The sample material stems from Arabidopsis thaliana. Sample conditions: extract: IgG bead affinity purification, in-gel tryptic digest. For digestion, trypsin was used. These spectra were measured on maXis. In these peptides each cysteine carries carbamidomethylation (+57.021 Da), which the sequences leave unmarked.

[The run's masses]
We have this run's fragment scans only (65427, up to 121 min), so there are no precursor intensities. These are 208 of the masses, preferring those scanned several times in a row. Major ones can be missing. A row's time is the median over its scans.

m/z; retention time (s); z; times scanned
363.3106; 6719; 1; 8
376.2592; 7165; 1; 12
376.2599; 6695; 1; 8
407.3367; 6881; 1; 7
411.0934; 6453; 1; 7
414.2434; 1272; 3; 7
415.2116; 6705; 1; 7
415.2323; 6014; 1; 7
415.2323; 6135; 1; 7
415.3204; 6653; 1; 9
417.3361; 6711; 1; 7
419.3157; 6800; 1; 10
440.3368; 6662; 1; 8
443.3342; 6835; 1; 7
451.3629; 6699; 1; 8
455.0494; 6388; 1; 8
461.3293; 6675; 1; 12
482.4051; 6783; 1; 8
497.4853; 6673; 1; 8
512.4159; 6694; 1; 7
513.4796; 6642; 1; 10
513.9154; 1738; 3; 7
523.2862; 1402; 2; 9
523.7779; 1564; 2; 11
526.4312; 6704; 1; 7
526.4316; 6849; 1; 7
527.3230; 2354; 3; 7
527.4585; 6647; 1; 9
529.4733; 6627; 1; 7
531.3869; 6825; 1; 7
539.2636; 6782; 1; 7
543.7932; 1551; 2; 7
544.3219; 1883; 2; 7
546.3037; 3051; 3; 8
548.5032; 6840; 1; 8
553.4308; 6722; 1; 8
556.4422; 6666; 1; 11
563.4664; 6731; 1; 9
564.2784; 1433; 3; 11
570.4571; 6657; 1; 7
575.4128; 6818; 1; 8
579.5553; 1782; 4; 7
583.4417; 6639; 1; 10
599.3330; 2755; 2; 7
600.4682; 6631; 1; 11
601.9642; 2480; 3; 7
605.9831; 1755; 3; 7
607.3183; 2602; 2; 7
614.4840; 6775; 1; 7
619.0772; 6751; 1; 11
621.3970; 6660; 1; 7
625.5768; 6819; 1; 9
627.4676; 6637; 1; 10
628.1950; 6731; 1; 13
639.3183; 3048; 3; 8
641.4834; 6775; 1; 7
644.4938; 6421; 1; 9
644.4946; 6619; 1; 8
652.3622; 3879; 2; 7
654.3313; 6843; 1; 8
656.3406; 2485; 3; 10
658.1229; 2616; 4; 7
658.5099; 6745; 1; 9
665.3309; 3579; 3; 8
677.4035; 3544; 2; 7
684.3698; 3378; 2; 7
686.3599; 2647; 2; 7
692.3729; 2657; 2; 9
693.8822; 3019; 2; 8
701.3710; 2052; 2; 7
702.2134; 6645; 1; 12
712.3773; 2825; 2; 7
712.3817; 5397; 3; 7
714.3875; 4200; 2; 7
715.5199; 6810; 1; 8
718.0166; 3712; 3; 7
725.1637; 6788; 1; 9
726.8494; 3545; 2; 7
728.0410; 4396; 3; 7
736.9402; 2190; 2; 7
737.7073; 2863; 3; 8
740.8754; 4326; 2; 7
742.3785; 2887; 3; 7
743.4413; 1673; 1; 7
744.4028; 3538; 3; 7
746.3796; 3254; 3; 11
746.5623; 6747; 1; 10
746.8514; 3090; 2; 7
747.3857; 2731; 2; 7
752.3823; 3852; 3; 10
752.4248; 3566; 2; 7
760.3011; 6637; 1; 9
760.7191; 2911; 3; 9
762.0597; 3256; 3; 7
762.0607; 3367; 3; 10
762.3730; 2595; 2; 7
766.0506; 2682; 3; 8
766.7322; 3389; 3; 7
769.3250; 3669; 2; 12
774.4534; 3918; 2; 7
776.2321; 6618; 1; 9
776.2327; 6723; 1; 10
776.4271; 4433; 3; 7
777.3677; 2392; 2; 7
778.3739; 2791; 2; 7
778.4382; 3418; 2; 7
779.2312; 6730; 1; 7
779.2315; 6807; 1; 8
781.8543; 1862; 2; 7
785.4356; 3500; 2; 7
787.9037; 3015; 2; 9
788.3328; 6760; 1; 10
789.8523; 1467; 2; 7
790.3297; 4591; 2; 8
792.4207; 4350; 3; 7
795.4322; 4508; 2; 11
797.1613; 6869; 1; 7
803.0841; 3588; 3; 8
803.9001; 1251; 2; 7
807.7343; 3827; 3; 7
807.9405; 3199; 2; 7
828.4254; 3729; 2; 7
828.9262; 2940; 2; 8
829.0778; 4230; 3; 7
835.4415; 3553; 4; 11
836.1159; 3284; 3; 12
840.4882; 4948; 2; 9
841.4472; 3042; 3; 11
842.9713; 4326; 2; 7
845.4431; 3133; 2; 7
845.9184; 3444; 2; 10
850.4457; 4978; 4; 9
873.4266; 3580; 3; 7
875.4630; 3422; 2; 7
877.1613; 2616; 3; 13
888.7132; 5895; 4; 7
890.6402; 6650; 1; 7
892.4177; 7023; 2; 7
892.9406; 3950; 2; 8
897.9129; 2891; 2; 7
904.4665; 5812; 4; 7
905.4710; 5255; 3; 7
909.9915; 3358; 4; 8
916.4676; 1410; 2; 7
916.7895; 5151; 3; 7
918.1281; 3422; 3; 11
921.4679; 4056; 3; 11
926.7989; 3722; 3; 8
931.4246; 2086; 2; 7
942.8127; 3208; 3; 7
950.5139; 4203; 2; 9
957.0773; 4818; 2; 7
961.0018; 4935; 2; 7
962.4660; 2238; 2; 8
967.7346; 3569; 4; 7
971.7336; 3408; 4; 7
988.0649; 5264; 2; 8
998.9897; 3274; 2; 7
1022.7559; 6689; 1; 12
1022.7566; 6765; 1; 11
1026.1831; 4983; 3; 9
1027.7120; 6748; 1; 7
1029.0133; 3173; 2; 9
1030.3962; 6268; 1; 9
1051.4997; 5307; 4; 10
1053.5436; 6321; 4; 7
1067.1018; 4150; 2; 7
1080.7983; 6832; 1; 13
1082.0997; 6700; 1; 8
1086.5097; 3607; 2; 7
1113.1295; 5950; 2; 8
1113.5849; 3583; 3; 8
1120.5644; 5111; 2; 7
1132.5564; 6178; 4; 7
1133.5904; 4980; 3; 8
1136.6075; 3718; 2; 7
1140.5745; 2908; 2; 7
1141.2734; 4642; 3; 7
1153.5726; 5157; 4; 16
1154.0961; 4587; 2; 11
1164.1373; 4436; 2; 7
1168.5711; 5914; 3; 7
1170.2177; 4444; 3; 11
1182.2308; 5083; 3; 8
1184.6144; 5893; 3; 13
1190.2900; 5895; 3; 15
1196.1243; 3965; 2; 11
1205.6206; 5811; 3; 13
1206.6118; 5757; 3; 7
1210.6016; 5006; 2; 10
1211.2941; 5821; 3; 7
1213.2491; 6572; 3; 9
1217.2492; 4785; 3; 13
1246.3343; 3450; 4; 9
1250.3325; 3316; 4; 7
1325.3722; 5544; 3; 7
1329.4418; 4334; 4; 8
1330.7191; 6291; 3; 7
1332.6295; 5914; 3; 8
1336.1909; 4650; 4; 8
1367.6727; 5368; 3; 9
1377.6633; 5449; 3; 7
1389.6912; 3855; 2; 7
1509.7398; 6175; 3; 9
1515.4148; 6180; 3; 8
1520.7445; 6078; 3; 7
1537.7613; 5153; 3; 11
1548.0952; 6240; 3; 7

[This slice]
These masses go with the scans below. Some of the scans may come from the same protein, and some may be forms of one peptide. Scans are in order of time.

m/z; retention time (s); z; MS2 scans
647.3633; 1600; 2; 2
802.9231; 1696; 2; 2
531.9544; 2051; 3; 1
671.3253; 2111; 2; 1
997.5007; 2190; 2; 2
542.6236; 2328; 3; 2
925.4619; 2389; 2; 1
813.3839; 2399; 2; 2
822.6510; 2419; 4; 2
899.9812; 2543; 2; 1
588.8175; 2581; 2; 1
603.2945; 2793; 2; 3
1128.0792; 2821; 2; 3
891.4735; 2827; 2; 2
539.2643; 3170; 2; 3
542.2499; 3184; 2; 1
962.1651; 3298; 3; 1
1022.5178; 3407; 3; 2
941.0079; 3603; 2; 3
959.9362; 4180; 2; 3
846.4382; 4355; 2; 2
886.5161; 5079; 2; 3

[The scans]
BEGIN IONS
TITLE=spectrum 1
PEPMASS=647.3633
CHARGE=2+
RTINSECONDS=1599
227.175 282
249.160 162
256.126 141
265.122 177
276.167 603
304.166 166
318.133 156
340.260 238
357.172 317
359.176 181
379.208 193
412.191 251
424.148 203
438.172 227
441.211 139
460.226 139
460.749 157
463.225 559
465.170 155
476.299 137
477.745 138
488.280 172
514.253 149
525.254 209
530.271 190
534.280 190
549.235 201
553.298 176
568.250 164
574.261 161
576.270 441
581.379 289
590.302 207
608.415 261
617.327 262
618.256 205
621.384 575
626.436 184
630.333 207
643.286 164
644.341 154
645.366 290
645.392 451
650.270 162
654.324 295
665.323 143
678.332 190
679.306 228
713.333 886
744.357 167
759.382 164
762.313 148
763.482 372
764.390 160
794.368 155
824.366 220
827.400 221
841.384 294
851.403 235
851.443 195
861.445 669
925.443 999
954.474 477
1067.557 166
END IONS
Peaks accounted for:
  227.175 b2
  276.167 y2
  340.260 b3
  357.172 y6²⁺
  379.208 internal LQH
  412.191 y7-H2O²⁺
  438.172 internal HGQD
  477.745 y8²⁺
  534.280 y9²⁺
  576.270 y5
  713.333 y6
  824.366 y7-NH3
  841.384 y7
  954.474 y8
  1067.557 y9
Candidate: LLILQHGQDTR, 90%
Protein: RNA polymerase II C-terminal domain phosphatase-like 1 (CPL1, Q5YDB6)

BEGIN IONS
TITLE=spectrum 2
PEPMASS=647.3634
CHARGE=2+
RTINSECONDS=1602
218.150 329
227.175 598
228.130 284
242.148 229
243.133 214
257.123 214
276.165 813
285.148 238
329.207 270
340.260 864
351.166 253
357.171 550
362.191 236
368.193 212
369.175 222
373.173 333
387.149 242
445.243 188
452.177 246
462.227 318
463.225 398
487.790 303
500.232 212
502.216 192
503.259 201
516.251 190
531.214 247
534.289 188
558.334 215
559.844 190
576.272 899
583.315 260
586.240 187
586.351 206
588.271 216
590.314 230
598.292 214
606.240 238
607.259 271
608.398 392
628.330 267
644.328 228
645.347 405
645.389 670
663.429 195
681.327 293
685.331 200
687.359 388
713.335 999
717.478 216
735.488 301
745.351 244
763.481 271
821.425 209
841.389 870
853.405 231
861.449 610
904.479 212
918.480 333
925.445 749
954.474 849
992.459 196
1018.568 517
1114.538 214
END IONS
The same precursor as scan 1 and at about the same time. Recurring here: scan 1's b3, y2, y5, y6, y6²⁺, y7, y8 and y9²⁺.
Peaks accounted for:
  227.175 b2
  276.165 y2
  340.260 b3
  357.171 y6²⁺
  534.289 y9²⁺
  576.272 y5
  713.335 y6
  841.389 y7
  954.474 y8
  1018.568 b9
Candidate: LLILQHGQDTR, 90%
Protein: RNA polymerase II C-terminal domain phosphatase-like 1 (CPL1, Q5YDB6)

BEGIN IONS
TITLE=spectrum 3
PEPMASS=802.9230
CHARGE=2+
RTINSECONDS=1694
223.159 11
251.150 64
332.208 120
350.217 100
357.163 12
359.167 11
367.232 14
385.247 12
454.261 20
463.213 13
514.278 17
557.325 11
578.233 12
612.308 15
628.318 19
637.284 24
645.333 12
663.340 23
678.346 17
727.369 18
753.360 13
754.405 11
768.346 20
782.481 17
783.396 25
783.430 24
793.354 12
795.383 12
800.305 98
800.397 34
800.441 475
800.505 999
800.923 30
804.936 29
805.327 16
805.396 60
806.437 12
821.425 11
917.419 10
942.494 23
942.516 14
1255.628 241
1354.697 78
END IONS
Peaks accounted for:
  251.150 b2
  332.208 b3-H2O
  350.217 b3
  628.318 y12²⁺
  645.333 y6
  663.340 b6
  942.494 y9
  1255.628 y12
  1354.697 y13
Candidate: HLVPSEPSLQSSPAR, 90%
Protein: RNA polymerase II C-terminal domain phosphatase-like 1 (CPL1, Q5YDB6)

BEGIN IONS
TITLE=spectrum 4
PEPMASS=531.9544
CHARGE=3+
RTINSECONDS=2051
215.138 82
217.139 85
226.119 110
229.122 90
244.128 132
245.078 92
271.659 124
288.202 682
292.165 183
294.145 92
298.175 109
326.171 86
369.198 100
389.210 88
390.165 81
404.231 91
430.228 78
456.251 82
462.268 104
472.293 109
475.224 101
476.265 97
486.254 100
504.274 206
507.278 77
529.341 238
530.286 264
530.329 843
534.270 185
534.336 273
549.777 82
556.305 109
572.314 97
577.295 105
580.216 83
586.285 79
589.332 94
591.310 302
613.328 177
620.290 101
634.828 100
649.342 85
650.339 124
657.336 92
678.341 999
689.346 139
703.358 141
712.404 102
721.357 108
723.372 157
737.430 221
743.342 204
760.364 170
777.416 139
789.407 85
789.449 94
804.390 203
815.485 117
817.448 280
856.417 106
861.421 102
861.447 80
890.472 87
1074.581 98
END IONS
Peaks accounted for:
  229.122 b2
  244.128 y4-NH3²⁺
  288.202 y2
  298.175 internal PSL
  389.210 y7²⁺
  504.274 y4
  591.310 y5
  678.341 y6
  777.416 y7
  789.449 a7
  817.448 b7
  1074.581 y10
Candidate: VEYKPSLVSSTDLR, 99%
Protein: RNA polymerase II C-terminal domain phosphatase-like 1 (CPL1, Q5YDB6)

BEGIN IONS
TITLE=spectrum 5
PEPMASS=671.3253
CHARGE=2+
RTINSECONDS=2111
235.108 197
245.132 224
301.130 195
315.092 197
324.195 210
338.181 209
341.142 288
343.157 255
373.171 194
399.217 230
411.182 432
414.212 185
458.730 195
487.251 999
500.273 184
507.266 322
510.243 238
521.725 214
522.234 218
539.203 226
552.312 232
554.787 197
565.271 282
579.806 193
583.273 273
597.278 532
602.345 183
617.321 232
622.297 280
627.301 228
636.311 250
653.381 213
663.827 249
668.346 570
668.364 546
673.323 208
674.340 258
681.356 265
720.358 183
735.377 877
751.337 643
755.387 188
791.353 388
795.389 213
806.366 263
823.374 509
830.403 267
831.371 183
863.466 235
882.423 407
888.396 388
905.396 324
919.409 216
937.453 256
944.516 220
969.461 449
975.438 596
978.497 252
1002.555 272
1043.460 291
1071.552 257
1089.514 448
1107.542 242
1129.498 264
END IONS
Peaks accounted for:
  235.108 b2
  507.266 y4
  622.297 y5
  720.358 b6
  735.377 y6
  863.466 y7
  978.497 y8
  1107.542 y9
Candidate: SFEDKIDGFQR, 99%
Protein: RNA polymerase II C-terminal domain phosphatase-like 1 (CPL1, Q5YDB6)

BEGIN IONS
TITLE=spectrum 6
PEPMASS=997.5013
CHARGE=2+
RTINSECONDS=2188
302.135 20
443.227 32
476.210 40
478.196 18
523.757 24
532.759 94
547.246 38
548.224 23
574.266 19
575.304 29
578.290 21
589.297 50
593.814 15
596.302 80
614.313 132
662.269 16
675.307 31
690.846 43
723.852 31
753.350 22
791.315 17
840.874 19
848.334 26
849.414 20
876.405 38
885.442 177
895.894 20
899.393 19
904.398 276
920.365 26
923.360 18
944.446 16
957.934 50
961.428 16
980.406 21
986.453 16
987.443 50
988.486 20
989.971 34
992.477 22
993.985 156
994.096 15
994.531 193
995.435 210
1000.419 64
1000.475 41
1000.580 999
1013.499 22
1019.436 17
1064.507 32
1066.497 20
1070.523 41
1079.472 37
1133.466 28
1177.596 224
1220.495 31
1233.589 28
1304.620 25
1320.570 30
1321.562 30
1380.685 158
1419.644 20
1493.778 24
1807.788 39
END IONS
Peaks accounted for:
  596.302 b7-H2O
  614.313 b7
  690.846 y13²⁺
  988.486 prec-H2O²⁺
  1380.685 y13
  1493.778 y14
Candidate: TGPSSALPGPSPQQASDQLR, 60%; something else, 40%
Protein: Transcriptional corepressor SEUSS (SEU, Q8W234), if the peptide is right

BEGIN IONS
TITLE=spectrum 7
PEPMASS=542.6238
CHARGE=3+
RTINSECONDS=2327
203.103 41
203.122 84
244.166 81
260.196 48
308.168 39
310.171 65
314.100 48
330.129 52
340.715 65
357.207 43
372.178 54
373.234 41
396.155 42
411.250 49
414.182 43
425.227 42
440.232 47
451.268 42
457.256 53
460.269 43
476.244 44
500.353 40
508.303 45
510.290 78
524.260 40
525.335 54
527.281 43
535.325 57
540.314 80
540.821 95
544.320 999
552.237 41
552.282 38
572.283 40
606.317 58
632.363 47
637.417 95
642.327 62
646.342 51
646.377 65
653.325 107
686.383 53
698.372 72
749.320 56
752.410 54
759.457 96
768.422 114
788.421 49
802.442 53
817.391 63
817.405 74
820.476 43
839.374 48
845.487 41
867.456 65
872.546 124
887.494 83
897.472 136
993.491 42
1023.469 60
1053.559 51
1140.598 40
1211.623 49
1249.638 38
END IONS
Peaks accounted for:
  203.122 a2
  260.196 y2
  440.232 y7-H2O²⁺
  527.281 y9²⁺
  606.317 y11²⁺
  698.372 y13²⁺
  768.422 y6
  897.472 y7
  1053.559 y9
  1140.598 y10
  1211.623 y11
Candidate: MVLAASGVEHEELLK, 95%
Protein: Probable mitochondrial-processing peptidase subunit alpha-1, mitochondrial (MPPalpha1, Q9ZU25)

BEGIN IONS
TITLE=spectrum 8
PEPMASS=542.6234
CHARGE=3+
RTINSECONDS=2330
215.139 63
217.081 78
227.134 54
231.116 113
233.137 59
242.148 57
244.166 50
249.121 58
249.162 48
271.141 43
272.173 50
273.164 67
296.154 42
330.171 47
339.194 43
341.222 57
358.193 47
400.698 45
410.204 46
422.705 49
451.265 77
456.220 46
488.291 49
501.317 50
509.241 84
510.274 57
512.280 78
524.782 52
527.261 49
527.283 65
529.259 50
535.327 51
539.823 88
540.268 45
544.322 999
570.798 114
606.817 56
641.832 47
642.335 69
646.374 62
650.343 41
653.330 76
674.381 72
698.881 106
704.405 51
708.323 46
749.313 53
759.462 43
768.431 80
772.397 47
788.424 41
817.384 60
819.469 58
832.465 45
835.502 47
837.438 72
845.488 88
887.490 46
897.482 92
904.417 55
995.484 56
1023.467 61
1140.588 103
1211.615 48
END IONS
Same precursor as scan 7 and at about the same time. The peaks in common include that scan's y6, y7, y9²⁺, y10 and y11.
Peaks accounted for:
  231.116 b2
  527.283 y9²⁺
  570.798 y10²⁺
  641.832 y12²⁺
  642.335 y12²⁺ M+1
  768.431 y6
  897.482 y7
  995.484 b10
  1140.588 y10
  1211.615 y11
Candidate: MVLAASGVEHEELLK, 85%; something else, 15%
Protein: Probable mitochondrial-processing peptidase subunit alpha-1, mitochondrial (MPPalpha1, Q9ZU25)

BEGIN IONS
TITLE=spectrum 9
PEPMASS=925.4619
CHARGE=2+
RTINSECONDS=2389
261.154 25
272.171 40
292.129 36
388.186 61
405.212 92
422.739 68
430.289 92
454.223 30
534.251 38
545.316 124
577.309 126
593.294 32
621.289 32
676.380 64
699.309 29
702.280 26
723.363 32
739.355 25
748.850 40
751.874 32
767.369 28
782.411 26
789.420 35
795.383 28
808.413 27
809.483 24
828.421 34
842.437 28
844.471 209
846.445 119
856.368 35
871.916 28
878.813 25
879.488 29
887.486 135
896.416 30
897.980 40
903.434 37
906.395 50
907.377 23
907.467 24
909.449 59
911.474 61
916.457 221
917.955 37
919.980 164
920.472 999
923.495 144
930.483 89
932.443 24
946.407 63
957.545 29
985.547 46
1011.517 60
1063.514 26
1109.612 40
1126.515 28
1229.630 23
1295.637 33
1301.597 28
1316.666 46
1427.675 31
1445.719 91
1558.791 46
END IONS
Peaks accounted for:
  292.129 b2
  388.186 b3-NH3
  405.212 b3
  534.251 b4
  593.294 a5
  621.289 b5
  723.363 y13²⁺
  887.486 y8
  916.457 prec-H2O²⁺
  946.407 b8-NH3
  1229.630 y11
  1316.666 y12
  1427.675 y13-H2O
  1445.719 y13
  1558.791 y14
Candidate: QYIESDQVVENGEVIK, 90%
Protein: RNA polymerase II C-terminal domain phosphatase-like 1 (CPL1, Q5YDB6)

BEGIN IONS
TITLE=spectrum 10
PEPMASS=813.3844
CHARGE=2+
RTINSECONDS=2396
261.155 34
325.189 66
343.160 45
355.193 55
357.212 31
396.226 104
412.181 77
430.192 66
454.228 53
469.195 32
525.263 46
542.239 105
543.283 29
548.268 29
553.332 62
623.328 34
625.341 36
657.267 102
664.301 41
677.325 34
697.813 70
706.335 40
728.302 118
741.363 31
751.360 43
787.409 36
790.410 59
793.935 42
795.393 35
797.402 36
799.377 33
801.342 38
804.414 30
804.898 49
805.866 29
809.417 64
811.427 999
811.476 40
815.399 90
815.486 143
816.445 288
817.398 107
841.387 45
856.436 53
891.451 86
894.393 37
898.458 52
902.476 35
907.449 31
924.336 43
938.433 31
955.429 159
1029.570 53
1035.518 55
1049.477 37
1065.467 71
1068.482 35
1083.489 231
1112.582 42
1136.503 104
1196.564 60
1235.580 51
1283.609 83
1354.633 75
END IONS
Peaks accounted for:
  343.160 b4
  412.181 b5-H2O
  430.192 b5
  525.263 b6-H2O
  542.239 y4
  543.283 b6
  657.267 y5
  664.301 y6-CH4SO
  728.302 y6
  841.387 y7
  898.458 b9
  955.429 y8
  1065.467 y9-H2O
  1083.489 y9
  1196.564 y10
  1283.609 y11
  1354.633 y12
Candidate: AAEASIQNLADGYM[Oxidation]R, 99%
Protein: RNA polymerase II C-terminal domain phosphatase-like 1 (CPL1, Q5YDB6)

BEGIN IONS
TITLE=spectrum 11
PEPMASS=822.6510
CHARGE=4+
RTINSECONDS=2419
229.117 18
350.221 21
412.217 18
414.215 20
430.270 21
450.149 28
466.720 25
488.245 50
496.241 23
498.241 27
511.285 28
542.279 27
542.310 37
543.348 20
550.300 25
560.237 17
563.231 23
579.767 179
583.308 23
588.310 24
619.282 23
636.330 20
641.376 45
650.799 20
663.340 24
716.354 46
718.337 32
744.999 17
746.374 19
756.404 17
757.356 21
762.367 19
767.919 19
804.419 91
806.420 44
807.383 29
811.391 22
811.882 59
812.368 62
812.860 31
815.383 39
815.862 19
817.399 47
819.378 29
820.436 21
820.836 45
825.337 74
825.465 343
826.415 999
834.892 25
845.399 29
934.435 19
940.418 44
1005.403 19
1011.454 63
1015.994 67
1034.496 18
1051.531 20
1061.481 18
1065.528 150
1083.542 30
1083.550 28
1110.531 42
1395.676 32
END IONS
Peaks accounted for:
  350.221 b3
  466.720 y8²⁺
  488.245 y4
  579.767 y10²⁺
  588.310 b11²⁺
  663.340 b6
  716.354 y6
  845.399 y7
  1015.994 b19²⁺
  1061.481 y9
  1065.528 b20²⁺
Candidate: HLVPSEPSLQSSPAREEGEVPESELDPDTR, 90%
Protein: RNA polymerase II C-terminal domain phosphatase-like 1 (CPL1, Q5YDB6)

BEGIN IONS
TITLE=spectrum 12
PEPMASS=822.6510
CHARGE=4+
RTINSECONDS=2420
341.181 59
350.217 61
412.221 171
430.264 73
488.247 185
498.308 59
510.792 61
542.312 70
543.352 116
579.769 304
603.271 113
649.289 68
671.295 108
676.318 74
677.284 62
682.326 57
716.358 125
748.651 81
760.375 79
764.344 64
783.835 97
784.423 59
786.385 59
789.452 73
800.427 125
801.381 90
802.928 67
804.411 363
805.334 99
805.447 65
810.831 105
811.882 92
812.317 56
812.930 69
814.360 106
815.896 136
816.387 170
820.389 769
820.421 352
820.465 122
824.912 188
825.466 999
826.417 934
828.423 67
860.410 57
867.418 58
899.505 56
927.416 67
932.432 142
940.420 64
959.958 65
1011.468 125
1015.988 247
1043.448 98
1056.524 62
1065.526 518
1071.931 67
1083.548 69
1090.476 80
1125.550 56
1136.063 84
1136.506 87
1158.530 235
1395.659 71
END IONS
The same precursor as scan 11 and at about the same time. Recurring here: scan 11's b3, b19²⁺, b20²⁺, y4, y6 and y10²⁺.
Peaks accounted for:
  350.217 b3
  488.247 y4
  579.769 y10²⁺
  603.271 y5
  716.358 y6
  932.432 y8
  1015.988 b19²⁺
  1056.524 b20-H2O²⁺
  1065.526 b20²⁺
  1158.530 y10
Candidate: HLVPSEPSLQSSPAREEGEVPESELDPDTR, 60%; something else, 40%
Protein: RNA polymerase II C-terminal domain phosphatase-like 1 (CPL1, Q5YDB6), if the peptide is right

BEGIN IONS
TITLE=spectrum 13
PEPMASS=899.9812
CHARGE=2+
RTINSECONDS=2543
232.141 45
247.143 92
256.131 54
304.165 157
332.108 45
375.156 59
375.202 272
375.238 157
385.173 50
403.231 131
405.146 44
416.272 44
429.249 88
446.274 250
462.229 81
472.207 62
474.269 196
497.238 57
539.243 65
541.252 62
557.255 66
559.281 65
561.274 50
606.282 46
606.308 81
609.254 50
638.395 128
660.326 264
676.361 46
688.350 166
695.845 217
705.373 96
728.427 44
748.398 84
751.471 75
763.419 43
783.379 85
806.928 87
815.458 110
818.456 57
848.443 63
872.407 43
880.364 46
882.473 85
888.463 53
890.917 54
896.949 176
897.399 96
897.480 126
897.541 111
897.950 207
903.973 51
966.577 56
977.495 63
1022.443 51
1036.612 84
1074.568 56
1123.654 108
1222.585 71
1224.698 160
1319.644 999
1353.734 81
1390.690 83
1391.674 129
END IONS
Peaks accounted for:
  256.131 b3-H2O
  557.255 b6-H2O
  638.395 y6
  751.471 y7
  763.419 y15²⁺
  806.928 y16²⁺
  1036.612 y10
  1123.654 y11
  1224.698 y12
  1353.734 y13
Candidate: SVSATETSADVLHGIAIK, 90%
Protein: RNA polymerase II C-terminal domain phosphatase-like 1 (CPL1, Q5YDB6)

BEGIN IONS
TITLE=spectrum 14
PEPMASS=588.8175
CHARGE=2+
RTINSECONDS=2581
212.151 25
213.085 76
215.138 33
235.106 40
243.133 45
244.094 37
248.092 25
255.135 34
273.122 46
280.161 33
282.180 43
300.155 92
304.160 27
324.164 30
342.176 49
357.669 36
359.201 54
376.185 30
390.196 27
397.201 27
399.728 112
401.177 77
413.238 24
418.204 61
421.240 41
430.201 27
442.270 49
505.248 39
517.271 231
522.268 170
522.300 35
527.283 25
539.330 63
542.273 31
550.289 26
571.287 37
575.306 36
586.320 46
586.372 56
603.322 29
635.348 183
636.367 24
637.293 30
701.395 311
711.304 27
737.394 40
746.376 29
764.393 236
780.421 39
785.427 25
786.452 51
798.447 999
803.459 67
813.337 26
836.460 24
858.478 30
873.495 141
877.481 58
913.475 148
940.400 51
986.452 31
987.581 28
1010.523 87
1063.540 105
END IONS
Peaks accounted for:
  300.155 b3
  342.176 y3-NH3
  359.201 y3
  413.238 b4
  505.248 y4-NH3
  522.268 y4
  542.273 b5
  635.348 y5
  746.376 y6-H2O
  764.393 y6
  877.481 y7
  1063.540 y9
Candidate: LGELEIYPSR, 99%
Protein: RNA polymerase II C-terminal domain phosphatase-like 1 (CPL1, Q5YDB6)

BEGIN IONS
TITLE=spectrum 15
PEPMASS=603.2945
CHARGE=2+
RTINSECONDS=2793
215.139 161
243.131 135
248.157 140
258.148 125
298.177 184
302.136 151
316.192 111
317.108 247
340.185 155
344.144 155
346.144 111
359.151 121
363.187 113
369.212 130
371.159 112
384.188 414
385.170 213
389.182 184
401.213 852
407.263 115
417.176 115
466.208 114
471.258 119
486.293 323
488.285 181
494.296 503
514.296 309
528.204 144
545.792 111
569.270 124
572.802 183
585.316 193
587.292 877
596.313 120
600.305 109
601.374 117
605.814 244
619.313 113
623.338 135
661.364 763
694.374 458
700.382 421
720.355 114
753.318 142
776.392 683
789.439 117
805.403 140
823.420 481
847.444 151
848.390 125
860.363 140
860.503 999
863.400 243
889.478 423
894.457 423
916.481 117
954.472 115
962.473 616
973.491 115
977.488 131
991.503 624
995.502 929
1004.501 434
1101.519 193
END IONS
Peaks accounted for:
  317.108 b3
  340.185 internal LPE
  344.144 internal DLD
  384.188 y3-NH3
  401.213 y3
  514.296 y4
  661.364 y5
  776.392 y6
  889.478 y7
  1004.501 y8
Candidate: NSDLDFLPER, 99%
Protein: RNA polymerase II C-terminal domain phosphatase-like 1 (CPL1, Q5YDB6)

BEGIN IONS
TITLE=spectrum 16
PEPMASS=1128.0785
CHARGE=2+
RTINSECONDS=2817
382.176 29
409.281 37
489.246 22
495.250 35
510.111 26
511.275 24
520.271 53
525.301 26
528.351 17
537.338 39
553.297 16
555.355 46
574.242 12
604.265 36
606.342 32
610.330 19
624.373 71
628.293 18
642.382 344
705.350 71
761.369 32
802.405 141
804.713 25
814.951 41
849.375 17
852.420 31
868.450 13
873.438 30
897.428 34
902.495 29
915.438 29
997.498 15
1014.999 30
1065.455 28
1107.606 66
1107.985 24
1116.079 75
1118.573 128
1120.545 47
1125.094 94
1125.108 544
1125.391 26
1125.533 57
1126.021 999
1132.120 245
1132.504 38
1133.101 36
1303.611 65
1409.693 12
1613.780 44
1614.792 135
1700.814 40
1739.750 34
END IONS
Peaks accounted for:
  409.281 b4-H2O
  489.246 y4
  537.338 b5-H2O
  555.355 b5
  604.265 y5
  624.373 b6-H2O
  642.382 b6
  1014.999 y19²⁺
  1613.780 y15
  1700.814 y16
Candidate: LLTVQSPPSQGETSLIDEANR, 90%
Protein: Retinal-binding protein (TOPTELOMERE.1, F4K7W6)

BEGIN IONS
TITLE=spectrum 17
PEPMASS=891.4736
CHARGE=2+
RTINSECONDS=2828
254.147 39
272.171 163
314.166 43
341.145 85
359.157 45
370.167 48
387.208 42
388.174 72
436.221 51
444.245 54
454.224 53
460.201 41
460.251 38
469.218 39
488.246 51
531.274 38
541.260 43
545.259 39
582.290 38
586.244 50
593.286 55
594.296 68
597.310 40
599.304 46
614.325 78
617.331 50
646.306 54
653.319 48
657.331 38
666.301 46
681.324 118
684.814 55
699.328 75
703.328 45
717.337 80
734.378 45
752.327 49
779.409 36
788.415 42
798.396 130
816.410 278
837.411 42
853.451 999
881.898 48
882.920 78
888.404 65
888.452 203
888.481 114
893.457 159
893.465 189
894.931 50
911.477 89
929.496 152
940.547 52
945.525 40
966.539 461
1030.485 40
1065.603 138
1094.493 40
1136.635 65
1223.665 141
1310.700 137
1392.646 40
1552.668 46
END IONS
Peaks accounted for:
  272.171 y2
  314.166 b3
  370.167 y3-NH3
  454.224 b5-H2O
  541.260 b6-H2O
  582.290 internal PAANID
  597.310 y5-NH3
  614.325 y5
  646.306 b7
  699.328 b8-H2O
  717.337 b8
  788.415 a9
  798.396 b9-H2O
  816.410 b9
  853.451 y8
  911.477 b10-H2O
  929.496 b10
  966.539 y9
  1065.603 y10
  1136.635 y11
  1223.665 y12
  1310.700 y13
Candidate: EAISASSAVLPAANIDPR, 99%
Protein: RNA polymerase II C-terminal domain phosphatase-like 1 (CPL1, Q5YDB6)

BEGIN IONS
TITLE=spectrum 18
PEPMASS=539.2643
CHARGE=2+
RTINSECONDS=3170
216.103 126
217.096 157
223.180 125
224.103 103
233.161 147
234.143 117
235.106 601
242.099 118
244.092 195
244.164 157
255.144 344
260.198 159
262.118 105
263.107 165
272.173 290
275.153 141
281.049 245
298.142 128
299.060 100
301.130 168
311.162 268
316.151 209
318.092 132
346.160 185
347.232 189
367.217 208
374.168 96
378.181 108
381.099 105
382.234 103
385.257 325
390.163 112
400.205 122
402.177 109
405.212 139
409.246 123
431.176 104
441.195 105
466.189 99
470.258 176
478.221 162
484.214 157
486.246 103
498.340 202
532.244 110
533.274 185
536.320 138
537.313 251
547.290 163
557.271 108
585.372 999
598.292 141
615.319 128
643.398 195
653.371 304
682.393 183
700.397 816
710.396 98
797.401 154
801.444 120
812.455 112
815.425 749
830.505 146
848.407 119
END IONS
Peaks accounted for:
  235.106 a2
  255.144 y2-NH3
  263.107 b2
  272.173 y2
  298.142 internal DSL-H2O
  316.151 internal DSL
  318.092 internal DDS
  385.257 y3
  431.176 internal DDSL
  498.340 y4
  585.372 y5
  682.393 y6-H2O
  700.397 y6
  815.425 y7
Candidate: DFDDSLLPR, 99%
Protein: RNA polymerase II C-terminal domain phosphatase-like 1 (CPL1, Q5YDB6)

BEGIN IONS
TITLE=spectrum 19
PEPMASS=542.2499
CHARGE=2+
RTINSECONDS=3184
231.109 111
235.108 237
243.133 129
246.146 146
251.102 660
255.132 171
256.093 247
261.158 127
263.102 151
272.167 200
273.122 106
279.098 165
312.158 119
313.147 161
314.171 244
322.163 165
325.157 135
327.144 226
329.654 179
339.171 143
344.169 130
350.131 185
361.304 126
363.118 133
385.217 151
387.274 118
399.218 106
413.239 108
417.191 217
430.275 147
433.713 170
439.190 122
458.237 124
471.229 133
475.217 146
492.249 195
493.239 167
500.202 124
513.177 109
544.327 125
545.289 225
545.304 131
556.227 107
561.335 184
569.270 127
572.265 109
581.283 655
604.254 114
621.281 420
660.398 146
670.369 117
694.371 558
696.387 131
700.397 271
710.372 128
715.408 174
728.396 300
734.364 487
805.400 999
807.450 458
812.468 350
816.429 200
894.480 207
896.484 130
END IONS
Peaks accounted for:
  251.102 a2
  279.098 b2
  314.171 internal ALE
  344.169 y2-NH3
  350.131 b3
  604.254 y4-NH3
  621.281 y4
  734.364 y5
  805.400 y6
Candidate: DYALEMWR, 90%
Protein: RNA polymerase II C-terminal domain phosphatase-like 1 (CPL1, Q5YDB6) (or a close relative)

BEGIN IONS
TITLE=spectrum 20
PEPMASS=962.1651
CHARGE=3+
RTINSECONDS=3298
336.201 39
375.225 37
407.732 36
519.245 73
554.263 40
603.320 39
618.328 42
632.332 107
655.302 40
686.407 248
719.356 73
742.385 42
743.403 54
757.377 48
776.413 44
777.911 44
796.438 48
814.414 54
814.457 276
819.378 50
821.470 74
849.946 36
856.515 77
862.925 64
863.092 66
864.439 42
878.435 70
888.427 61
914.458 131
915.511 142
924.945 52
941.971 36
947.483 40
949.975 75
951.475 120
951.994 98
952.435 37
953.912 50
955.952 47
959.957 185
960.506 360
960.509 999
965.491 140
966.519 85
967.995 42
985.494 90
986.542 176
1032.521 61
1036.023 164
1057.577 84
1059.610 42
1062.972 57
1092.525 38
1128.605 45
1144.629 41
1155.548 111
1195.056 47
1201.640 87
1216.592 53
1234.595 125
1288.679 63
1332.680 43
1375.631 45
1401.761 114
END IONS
Peaks accounted for:
  336.201 b3
  407.732 y7²⁺
  618.328 y5
  814.414 b15²⁺
  814.457 y7
  821.470 b8
  914.458 b17²⁺
  915.511 y8
  949.975 b18²⁺
  985.494 b19²⁺
  986.542 y9
  1032.521 y19²⁺
  1036.023 b20²⁺
  1057.577 y10
  1128.605 y11
  1216.592 y23-H2O²⁺
Candidate: VHVVPAFAPYYSPQAEAAATPVLCVAR, 90%
Protein: RNA polymerase II C-terminal domain phosphatase-like 1 (CPL1, Q5YDB6)

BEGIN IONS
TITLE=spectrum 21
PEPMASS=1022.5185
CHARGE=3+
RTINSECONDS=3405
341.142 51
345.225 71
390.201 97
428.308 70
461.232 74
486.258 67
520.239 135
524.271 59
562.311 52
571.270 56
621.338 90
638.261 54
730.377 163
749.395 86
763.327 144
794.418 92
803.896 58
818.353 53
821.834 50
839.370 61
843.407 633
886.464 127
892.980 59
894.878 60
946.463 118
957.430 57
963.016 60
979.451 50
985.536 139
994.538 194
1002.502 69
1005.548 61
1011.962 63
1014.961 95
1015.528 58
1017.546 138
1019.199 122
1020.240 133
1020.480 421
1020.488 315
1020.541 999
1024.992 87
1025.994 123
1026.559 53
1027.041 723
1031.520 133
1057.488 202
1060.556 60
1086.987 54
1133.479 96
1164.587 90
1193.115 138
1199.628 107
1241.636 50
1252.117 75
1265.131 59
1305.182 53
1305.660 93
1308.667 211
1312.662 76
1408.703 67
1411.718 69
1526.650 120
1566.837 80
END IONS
Peaks accounted for: none
Candidate: unknown

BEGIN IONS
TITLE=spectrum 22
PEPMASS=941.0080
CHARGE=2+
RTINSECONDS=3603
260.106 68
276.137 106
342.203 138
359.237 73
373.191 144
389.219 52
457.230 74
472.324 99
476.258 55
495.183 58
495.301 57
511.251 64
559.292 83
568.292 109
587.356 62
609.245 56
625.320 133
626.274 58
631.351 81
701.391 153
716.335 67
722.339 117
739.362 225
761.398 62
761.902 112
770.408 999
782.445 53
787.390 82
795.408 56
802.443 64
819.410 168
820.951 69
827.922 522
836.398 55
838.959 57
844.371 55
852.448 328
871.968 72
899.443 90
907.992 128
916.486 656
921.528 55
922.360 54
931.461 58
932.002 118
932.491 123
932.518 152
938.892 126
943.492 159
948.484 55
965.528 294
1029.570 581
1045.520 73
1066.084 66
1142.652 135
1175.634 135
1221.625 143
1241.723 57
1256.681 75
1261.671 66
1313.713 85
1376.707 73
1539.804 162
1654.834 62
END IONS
Peaks accounted for:
  342.203 b3
  359.237 y3
  472.324 y4
  511.251 internal PEGNL
  568.292 b5
  587.356 y5
  625.320 b6
  701.391 y6
  722.339 b7-NH3
  739.362 b7
  761.398 y14-H2O²⁺
  761.902 y14-NH3²⁺
  770.408 y14²⁺
  802.443 y7
  819.410 y15-NH3²⁺
  827.922 y15²⁺
  852.448 b8
  899.443 y8-NH3
  916.486 y8
  932.002 prec-H2O²⁺
  932.491 prec-NH3²⁺
  965.528 b9
  1029.570 y9
  1142.652 y10
  1256.681 y11
  1313.713 y12
  1539.804 y14
  1654.834 y15
Candidate: LLDPEGNLINTNDLLAR, 99%
Protein: RNA polymerase II C-terminal domain phosphatase-like 1 (CPL1, Q5YDB6)

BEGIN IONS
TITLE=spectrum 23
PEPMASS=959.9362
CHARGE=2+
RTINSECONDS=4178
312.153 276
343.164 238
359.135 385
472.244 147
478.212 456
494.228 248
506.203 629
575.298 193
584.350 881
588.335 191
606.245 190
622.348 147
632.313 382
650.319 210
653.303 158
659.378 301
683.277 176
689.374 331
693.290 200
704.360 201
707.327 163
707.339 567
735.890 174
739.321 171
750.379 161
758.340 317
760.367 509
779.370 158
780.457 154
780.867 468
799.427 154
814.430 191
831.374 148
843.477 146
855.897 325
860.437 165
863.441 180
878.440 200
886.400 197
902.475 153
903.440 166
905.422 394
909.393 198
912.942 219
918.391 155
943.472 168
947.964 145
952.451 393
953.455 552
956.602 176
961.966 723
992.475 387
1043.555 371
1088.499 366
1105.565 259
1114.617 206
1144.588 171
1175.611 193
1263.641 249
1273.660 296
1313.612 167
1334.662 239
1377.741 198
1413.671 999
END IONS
Peaks accounted for:
  359.135 b3
  478.212 a4
  506.203 b4
  584.350 y5
  707.339 y12²⁺
  780.867 y13²⁺
  831.374 b7
  1088.499 y9
  1413.671 y12
Candidate: N[Deamidated]GWFPVEEEMDPAQIR, 60%; something else, 40%
Protein: RNA polymerase II C-terminal domain phosphatase-like 1 (CPL1, Q5YDB6), if the peptide is right

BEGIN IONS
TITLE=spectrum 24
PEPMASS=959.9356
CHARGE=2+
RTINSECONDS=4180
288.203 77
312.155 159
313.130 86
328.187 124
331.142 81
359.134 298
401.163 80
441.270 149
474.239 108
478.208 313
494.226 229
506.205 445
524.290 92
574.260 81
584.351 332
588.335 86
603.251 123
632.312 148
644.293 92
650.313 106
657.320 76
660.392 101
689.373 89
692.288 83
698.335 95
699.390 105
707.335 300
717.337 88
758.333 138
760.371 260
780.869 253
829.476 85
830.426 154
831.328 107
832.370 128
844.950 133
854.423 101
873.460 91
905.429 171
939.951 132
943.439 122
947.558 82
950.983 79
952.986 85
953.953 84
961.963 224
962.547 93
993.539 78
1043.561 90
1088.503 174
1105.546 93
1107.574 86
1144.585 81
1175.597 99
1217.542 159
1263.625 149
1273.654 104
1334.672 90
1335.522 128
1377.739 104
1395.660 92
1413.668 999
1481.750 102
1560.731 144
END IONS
Peaks accounted for:
  288.203 y2
  331.142 a3
  359.134 b3
  478.208 a4
  506.205 b4
  584.351 y5
  603.251 b5
  698.335 y12-H2O²⁺
  707.335 y12²⁺
  780.869 y13²⁺
  830.426 y7
  1088.503 y9
  1217.542 y10
  1335.522 b11
  1395.660 y12-H2O
  1413.668 y12
  1560.731 y13
Candidate: N[Deamidated]GWFPVEEEMDPAQIR, 95%
Protein: RNA polymerase II C-terminal domain phosphatase-like 1 (CPL1, Q5YDB6)

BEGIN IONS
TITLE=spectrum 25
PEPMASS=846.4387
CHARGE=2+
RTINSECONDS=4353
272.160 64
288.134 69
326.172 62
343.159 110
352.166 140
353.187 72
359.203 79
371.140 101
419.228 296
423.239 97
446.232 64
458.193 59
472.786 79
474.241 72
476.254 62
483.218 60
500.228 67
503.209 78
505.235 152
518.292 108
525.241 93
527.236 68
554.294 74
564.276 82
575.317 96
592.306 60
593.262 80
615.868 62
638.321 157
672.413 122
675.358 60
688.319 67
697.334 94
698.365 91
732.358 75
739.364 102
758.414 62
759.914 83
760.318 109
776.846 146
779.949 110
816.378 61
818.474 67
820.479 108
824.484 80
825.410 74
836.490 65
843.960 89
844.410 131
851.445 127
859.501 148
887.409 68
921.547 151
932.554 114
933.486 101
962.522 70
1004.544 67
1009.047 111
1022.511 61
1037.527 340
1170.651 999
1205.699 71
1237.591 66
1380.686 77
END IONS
Peaks accounted for:
  359.203 y3
  371.140 b3-H2O
  446.232 y4
  672.413 y6
  760.318 b6
  932.554 y8
Candidate: EQMEEILFLLSPSR, 90%
Protein: Retinal-binding protein (TOPTELOMERE.1, F4K7W6)

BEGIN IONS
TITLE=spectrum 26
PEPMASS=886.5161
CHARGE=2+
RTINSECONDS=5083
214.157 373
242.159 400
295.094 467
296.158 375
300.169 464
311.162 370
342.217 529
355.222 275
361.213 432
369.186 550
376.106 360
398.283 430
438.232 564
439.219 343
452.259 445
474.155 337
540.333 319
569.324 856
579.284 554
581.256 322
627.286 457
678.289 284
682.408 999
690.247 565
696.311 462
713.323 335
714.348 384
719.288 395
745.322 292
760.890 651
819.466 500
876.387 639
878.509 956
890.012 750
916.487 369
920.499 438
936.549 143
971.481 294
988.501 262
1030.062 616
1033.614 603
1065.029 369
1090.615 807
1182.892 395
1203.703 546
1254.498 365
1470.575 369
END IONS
Peaks accounted for:
  214.157 a2
  438.232 b4-H2O
  439.219 b4-NH3
  569.324 b5
  682.408 b6
  819.466 y7
  920.499 y8
  936.549 b9-NH3
  1033.614 y9
  1090.615 y10
  1203.703 y11
Candidate: QLVDLIGITSIMEVLK, 90%
Protein: SIT4 phosphatase-associated family protein (At1g30470, F4I6B2)

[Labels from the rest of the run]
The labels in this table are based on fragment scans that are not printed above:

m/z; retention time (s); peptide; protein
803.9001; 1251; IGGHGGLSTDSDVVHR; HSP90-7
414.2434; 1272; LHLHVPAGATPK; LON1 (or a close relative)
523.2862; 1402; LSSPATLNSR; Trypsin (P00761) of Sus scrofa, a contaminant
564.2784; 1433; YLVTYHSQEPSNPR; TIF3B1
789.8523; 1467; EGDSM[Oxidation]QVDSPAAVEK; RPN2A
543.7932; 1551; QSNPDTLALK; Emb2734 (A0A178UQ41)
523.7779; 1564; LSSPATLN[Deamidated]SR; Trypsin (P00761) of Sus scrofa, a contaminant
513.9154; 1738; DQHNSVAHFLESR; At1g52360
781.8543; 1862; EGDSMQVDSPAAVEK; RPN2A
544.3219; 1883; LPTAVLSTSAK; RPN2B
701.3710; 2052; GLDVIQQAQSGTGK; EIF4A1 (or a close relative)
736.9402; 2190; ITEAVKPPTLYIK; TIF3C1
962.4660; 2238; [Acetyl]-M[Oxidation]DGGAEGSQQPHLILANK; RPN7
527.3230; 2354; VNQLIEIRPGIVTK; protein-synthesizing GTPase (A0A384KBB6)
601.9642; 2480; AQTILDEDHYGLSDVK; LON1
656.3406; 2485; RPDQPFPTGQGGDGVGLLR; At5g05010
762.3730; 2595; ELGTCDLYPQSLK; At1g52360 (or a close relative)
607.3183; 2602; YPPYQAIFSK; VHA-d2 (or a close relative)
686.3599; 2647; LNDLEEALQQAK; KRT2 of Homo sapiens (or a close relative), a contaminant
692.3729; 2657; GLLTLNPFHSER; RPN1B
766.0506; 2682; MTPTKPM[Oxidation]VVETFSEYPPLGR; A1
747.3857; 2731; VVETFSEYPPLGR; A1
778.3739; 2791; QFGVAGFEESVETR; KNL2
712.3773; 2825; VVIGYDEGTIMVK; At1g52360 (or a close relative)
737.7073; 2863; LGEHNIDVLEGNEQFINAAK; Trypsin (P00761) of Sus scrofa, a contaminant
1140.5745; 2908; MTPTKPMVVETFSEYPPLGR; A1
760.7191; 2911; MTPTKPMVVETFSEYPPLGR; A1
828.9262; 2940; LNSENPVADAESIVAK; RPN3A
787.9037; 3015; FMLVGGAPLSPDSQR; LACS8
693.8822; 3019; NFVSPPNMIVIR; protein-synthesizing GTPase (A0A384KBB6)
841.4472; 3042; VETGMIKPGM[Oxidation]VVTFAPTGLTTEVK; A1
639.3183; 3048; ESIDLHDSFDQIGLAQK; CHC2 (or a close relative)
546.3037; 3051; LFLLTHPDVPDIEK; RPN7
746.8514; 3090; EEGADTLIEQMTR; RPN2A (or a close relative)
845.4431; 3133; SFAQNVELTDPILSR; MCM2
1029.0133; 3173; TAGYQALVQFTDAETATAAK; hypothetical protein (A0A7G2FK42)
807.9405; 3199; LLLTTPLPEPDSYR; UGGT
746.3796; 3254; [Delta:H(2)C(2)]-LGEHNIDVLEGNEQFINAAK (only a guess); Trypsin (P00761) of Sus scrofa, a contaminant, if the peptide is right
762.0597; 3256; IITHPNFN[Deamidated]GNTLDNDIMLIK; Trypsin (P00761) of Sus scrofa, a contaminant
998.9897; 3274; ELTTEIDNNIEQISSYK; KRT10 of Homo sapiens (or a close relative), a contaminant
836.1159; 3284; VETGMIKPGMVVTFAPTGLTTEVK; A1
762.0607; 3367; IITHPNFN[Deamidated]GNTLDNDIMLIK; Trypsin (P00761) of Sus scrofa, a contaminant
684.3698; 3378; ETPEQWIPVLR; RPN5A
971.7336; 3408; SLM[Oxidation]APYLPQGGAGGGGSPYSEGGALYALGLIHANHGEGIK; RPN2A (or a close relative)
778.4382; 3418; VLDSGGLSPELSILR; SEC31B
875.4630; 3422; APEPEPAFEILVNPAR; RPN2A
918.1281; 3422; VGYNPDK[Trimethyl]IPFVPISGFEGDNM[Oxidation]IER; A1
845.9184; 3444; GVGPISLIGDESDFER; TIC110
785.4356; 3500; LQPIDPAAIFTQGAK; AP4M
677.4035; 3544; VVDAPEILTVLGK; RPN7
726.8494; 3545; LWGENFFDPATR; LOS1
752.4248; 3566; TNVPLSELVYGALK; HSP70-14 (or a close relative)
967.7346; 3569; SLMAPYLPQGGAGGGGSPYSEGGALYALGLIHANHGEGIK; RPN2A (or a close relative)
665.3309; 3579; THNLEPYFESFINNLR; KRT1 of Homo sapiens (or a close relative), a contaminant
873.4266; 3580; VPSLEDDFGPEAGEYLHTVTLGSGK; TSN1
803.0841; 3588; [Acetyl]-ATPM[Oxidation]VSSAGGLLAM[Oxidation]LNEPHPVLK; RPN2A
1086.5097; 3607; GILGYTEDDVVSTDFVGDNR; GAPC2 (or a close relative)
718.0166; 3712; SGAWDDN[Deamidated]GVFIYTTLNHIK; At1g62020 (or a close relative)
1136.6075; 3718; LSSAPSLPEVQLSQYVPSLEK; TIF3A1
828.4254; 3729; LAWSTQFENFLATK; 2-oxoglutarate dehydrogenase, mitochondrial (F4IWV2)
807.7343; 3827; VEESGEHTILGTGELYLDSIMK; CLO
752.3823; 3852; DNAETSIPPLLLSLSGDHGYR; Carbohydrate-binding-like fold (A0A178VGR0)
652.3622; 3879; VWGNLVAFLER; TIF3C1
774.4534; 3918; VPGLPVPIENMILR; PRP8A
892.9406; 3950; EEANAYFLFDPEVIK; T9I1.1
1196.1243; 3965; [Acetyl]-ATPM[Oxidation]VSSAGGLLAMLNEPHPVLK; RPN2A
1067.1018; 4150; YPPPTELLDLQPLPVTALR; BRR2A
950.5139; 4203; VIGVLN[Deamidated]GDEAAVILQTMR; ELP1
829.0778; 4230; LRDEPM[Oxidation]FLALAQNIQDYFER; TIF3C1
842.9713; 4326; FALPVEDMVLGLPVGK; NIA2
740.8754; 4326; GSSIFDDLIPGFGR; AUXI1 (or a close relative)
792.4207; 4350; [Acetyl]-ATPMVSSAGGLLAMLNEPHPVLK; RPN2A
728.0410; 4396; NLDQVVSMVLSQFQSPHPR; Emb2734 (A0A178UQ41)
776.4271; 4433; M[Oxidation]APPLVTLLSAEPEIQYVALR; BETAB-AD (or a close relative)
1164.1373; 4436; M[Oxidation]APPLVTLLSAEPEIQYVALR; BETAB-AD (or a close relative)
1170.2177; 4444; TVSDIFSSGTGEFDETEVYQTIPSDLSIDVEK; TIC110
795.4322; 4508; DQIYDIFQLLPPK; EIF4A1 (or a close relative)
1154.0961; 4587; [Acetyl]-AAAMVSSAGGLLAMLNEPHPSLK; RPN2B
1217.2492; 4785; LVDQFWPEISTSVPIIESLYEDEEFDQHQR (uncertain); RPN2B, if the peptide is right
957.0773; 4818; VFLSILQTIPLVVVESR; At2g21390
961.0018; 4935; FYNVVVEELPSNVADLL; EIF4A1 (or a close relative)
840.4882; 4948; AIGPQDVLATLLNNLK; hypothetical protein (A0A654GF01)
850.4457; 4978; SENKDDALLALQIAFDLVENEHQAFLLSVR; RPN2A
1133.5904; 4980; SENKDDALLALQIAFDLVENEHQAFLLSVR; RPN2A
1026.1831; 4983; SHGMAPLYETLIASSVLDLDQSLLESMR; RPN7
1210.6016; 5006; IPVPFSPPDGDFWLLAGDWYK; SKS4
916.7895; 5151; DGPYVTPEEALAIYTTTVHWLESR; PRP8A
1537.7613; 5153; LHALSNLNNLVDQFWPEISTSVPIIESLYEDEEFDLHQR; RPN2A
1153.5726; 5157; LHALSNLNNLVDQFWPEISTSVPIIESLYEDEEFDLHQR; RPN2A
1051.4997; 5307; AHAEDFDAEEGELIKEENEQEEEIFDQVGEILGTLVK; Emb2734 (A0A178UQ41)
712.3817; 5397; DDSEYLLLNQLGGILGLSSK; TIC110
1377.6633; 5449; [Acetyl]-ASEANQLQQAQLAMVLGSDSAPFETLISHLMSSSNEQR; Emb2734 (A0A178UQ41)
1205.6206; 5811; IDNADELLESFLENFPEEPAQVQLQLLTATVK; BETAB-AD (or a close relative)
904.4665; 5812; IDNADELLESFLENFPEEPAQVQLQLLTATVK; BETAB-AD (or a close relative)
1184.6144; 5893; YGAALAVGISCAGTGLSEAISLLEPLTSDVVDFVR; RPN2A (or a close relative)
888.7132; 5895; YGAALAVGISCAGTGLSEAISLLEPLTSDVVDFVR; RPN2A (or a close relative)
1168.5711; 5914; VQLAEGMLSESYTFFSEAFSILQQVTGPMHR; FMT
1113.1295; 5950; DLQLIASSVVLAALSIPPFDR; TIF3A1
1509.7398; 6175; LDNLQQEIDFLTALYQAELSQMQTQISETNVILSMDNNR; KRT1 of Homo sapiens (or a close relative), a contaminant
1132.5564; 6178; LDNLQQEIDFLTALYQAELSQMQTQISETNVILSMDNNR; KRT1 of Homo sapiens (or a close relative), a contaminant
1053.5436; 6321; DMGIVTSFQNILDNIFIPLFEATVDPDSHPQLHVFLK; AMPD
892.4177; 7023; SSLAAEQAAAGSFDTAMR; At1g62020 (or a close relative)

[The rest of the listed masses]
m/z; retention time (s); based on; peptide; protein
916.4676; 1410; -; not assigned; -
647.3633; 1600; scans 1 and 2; LLILQHGQDTR; CPL1
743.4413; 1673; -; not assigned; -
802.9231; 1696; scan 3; HLVPSEPSLQSSPAR; CPL1
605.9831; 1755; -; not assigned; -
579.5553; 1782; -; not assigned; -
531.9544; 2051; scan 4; VEYKPSLVSSTDLR; CPL1
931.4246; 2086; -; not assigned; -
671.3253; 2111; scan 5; SFEDKIDGFQR; CPL1
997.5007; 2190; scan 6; TGPSSALPGPSPQQASDQLR (uncertain); SEU, if the peptide is right
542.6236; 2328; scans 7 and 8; MVLAASGVEHEELLK; MPPalpha1
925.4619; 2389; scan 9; QYIESDQVVENGEVIK; CPL1
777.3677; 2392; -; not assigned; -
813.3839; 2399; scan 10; AAEASIQNLADGYM[Oxidation]R; CPL1
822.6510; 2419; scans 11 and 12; HLVPSEPSLQSSPAREEGEVPESELDPDTR; CPL1
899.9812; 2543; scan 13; SVSATETSADVLHGIAIK; CPL1
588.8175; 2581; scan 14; LGELEIYPSR; CPL1
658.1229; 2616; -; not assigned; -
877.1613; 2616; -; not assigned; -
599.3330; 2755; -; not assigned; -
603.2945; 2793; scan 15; NSDLDFLPER; CPL1
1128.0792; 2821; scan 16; LLTVQSPPSQGETSLIDEANR; TOPTELOMERE.1
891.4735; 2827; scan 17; EAISASSAVLPAANIDPR; CPL1
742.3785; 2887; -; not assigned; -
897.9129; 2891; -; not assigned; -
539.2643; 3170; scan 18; DFDDSLLPR; CPL1
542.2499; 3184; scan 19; DYALEMWR; CPL1 (or a close relative)
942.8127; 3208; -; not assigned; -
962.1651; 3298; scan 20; VHVVPAFAPYYSPQAEAAATPVLCVAR; CPL1
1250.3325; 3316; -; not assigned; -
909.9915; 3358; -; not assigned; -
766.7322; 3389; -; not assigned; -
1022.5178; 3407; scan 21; not assigned; -
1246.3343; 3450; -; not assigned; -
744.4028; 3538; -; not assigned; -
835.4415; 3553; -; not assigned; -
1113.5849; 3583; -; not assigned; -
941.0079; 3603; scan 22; LLDPEGNLINTNDLLAR; CPL1
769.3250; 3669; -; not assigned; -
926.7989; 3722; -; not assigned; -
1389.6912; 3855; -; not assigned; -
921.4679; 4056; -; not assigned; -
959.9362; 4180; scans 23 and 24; N[Deamidated]GWFPVEEEMDPAQIR; CPL1
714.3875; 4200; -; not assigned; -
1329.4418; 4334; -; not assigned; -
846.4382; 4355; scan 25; EQMEEILFLLSPSR; TOPTELOMERE.1
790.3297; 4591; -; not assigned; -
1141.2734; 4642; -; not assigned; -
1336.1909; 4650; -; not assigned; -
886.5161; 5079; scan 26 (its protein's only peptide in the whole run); QLVDLIGITSIMEVLK; SIT4 phosphatase-associated family protein (F4I6B2) (rests on one peptide)
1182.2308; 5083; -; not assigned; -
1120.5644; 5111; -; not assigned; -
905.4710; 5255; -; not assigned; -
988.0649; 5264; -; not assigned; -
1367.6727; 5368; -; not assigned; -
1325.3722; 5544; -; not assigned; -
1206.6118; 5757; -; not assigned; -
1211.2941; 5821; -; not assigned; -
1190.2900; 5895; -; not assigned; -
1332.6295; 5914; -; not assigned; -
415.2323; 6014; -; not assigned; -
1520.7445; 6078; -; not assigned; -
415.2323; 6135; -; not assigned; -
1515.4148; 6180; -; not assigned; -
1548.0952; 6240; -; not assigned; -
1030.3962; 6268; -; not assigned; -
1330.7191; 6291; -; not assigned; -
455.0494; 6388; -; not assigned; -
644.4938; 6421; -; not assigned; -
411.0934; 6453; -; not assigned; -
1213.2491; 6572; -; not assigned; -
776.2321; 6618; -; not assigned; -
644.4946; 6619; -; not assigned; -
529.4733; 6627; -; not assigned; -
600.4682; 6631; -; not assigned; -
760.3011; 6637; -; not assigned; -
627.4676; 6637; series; probably a PEG-type polymer or detergent, one of a series 44.026 Da apart in neutral mass; -
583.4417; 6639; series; probably a PEG-type polymer or detergent, one of a series 44.026 Da apart in neutral mass; -
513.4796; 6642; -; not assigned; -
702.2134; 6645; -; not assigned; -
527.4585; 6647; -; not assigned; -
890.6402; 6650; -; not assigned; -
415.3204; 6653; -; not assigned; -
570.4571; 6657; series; probably a PEG-type polymer or detergent, one of a series 44.026 Da apart in neutral mass; -
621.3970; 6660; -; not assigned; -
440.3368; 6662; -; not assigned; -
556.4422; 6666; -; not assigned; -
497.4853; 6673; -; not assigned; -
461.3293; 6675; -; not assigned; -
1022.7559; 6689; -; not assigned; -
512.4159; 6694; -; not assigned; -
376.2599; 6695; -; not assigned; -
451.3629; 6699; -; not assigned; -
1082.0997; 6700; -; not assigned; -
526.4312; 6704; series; probably a PEG-type polymer or detergent, one of a series 44.026 Da apart in neutral mass; -
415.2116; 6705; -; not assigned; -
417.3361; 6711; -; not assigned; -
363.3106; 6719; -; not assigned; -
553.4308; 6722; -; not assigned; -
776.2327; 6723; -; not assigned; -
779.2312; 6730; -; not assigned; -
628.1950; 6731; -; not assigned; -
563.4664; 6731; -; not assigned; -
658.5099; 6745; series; probably a PEG-type polymer or detergent, one of a series 44.026 Da apart in neutral mass; -
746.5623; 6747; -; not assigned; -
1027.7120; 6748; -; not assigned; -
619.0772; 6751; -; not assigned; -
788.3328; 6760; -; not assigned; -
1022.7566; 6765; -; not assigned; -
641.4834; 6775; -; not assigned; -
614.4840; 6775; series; probably a PEG-type polymer or detergent, one of a series 44.026 Da apart in neutral mass; -
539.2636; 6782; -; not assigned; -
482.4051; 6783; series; probably a PEG-type polymer or detergent, one of a series 44.026 Da apart in neutral mass; -
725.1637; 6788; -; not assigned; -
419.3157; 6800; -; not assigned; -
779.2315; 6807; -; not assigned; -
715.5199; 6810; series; probably a PEG-type polymer or detergent, one of a series 44.026 Da apart in neutral mass; -
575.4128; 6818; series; probably a PEG-type polymer or detergent, one of a series 44.026 Da apart in neutral mass; -
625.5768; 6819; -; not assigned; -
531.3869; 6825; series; probably a PEG-type polymer or detergent, one of a series 44.026 Da apart in neutral mass; -
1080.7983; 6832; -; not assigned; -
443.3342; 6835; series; probably a PEG-type polymer or detergent, one of a series 44.026 Da apart in neutral mass; -
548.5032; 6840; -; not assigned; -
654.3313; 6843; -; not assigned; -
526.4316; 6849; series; probably a PEG-type polymer or detergent, one of a series 44.026 Da apart in neutral mass; -
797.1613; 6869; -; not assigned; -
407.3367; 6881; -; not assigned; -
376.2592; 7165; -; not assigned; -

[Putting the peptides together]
- Scans 1, 2, 3, 4, 5, 9, 10, 11, 13, 14, 15, 17, 18, 19, 20, 22 and 24: 16 peptides of RNA polymerase II C-terminal domain phosphatase-like 1 (CPL1, Q5YDB6). These scans cover residues 16-25, 174-184, 214-229, 305-329, 373-399, 412-420, 475-492, 544-573, 576-586, 612-627, 710-737, 742-755 and 782-796 of its 967 residues. 1 of the peptides could also come from a close relative. Scans 12 and 23 may belong here too.
- Scans 16 and 25: 2 peptides of Retinal-binding protein (TOPTELOMERE.1, F4K7W6). These scans cover residues 44-64 and 79-92 of its 479 residues.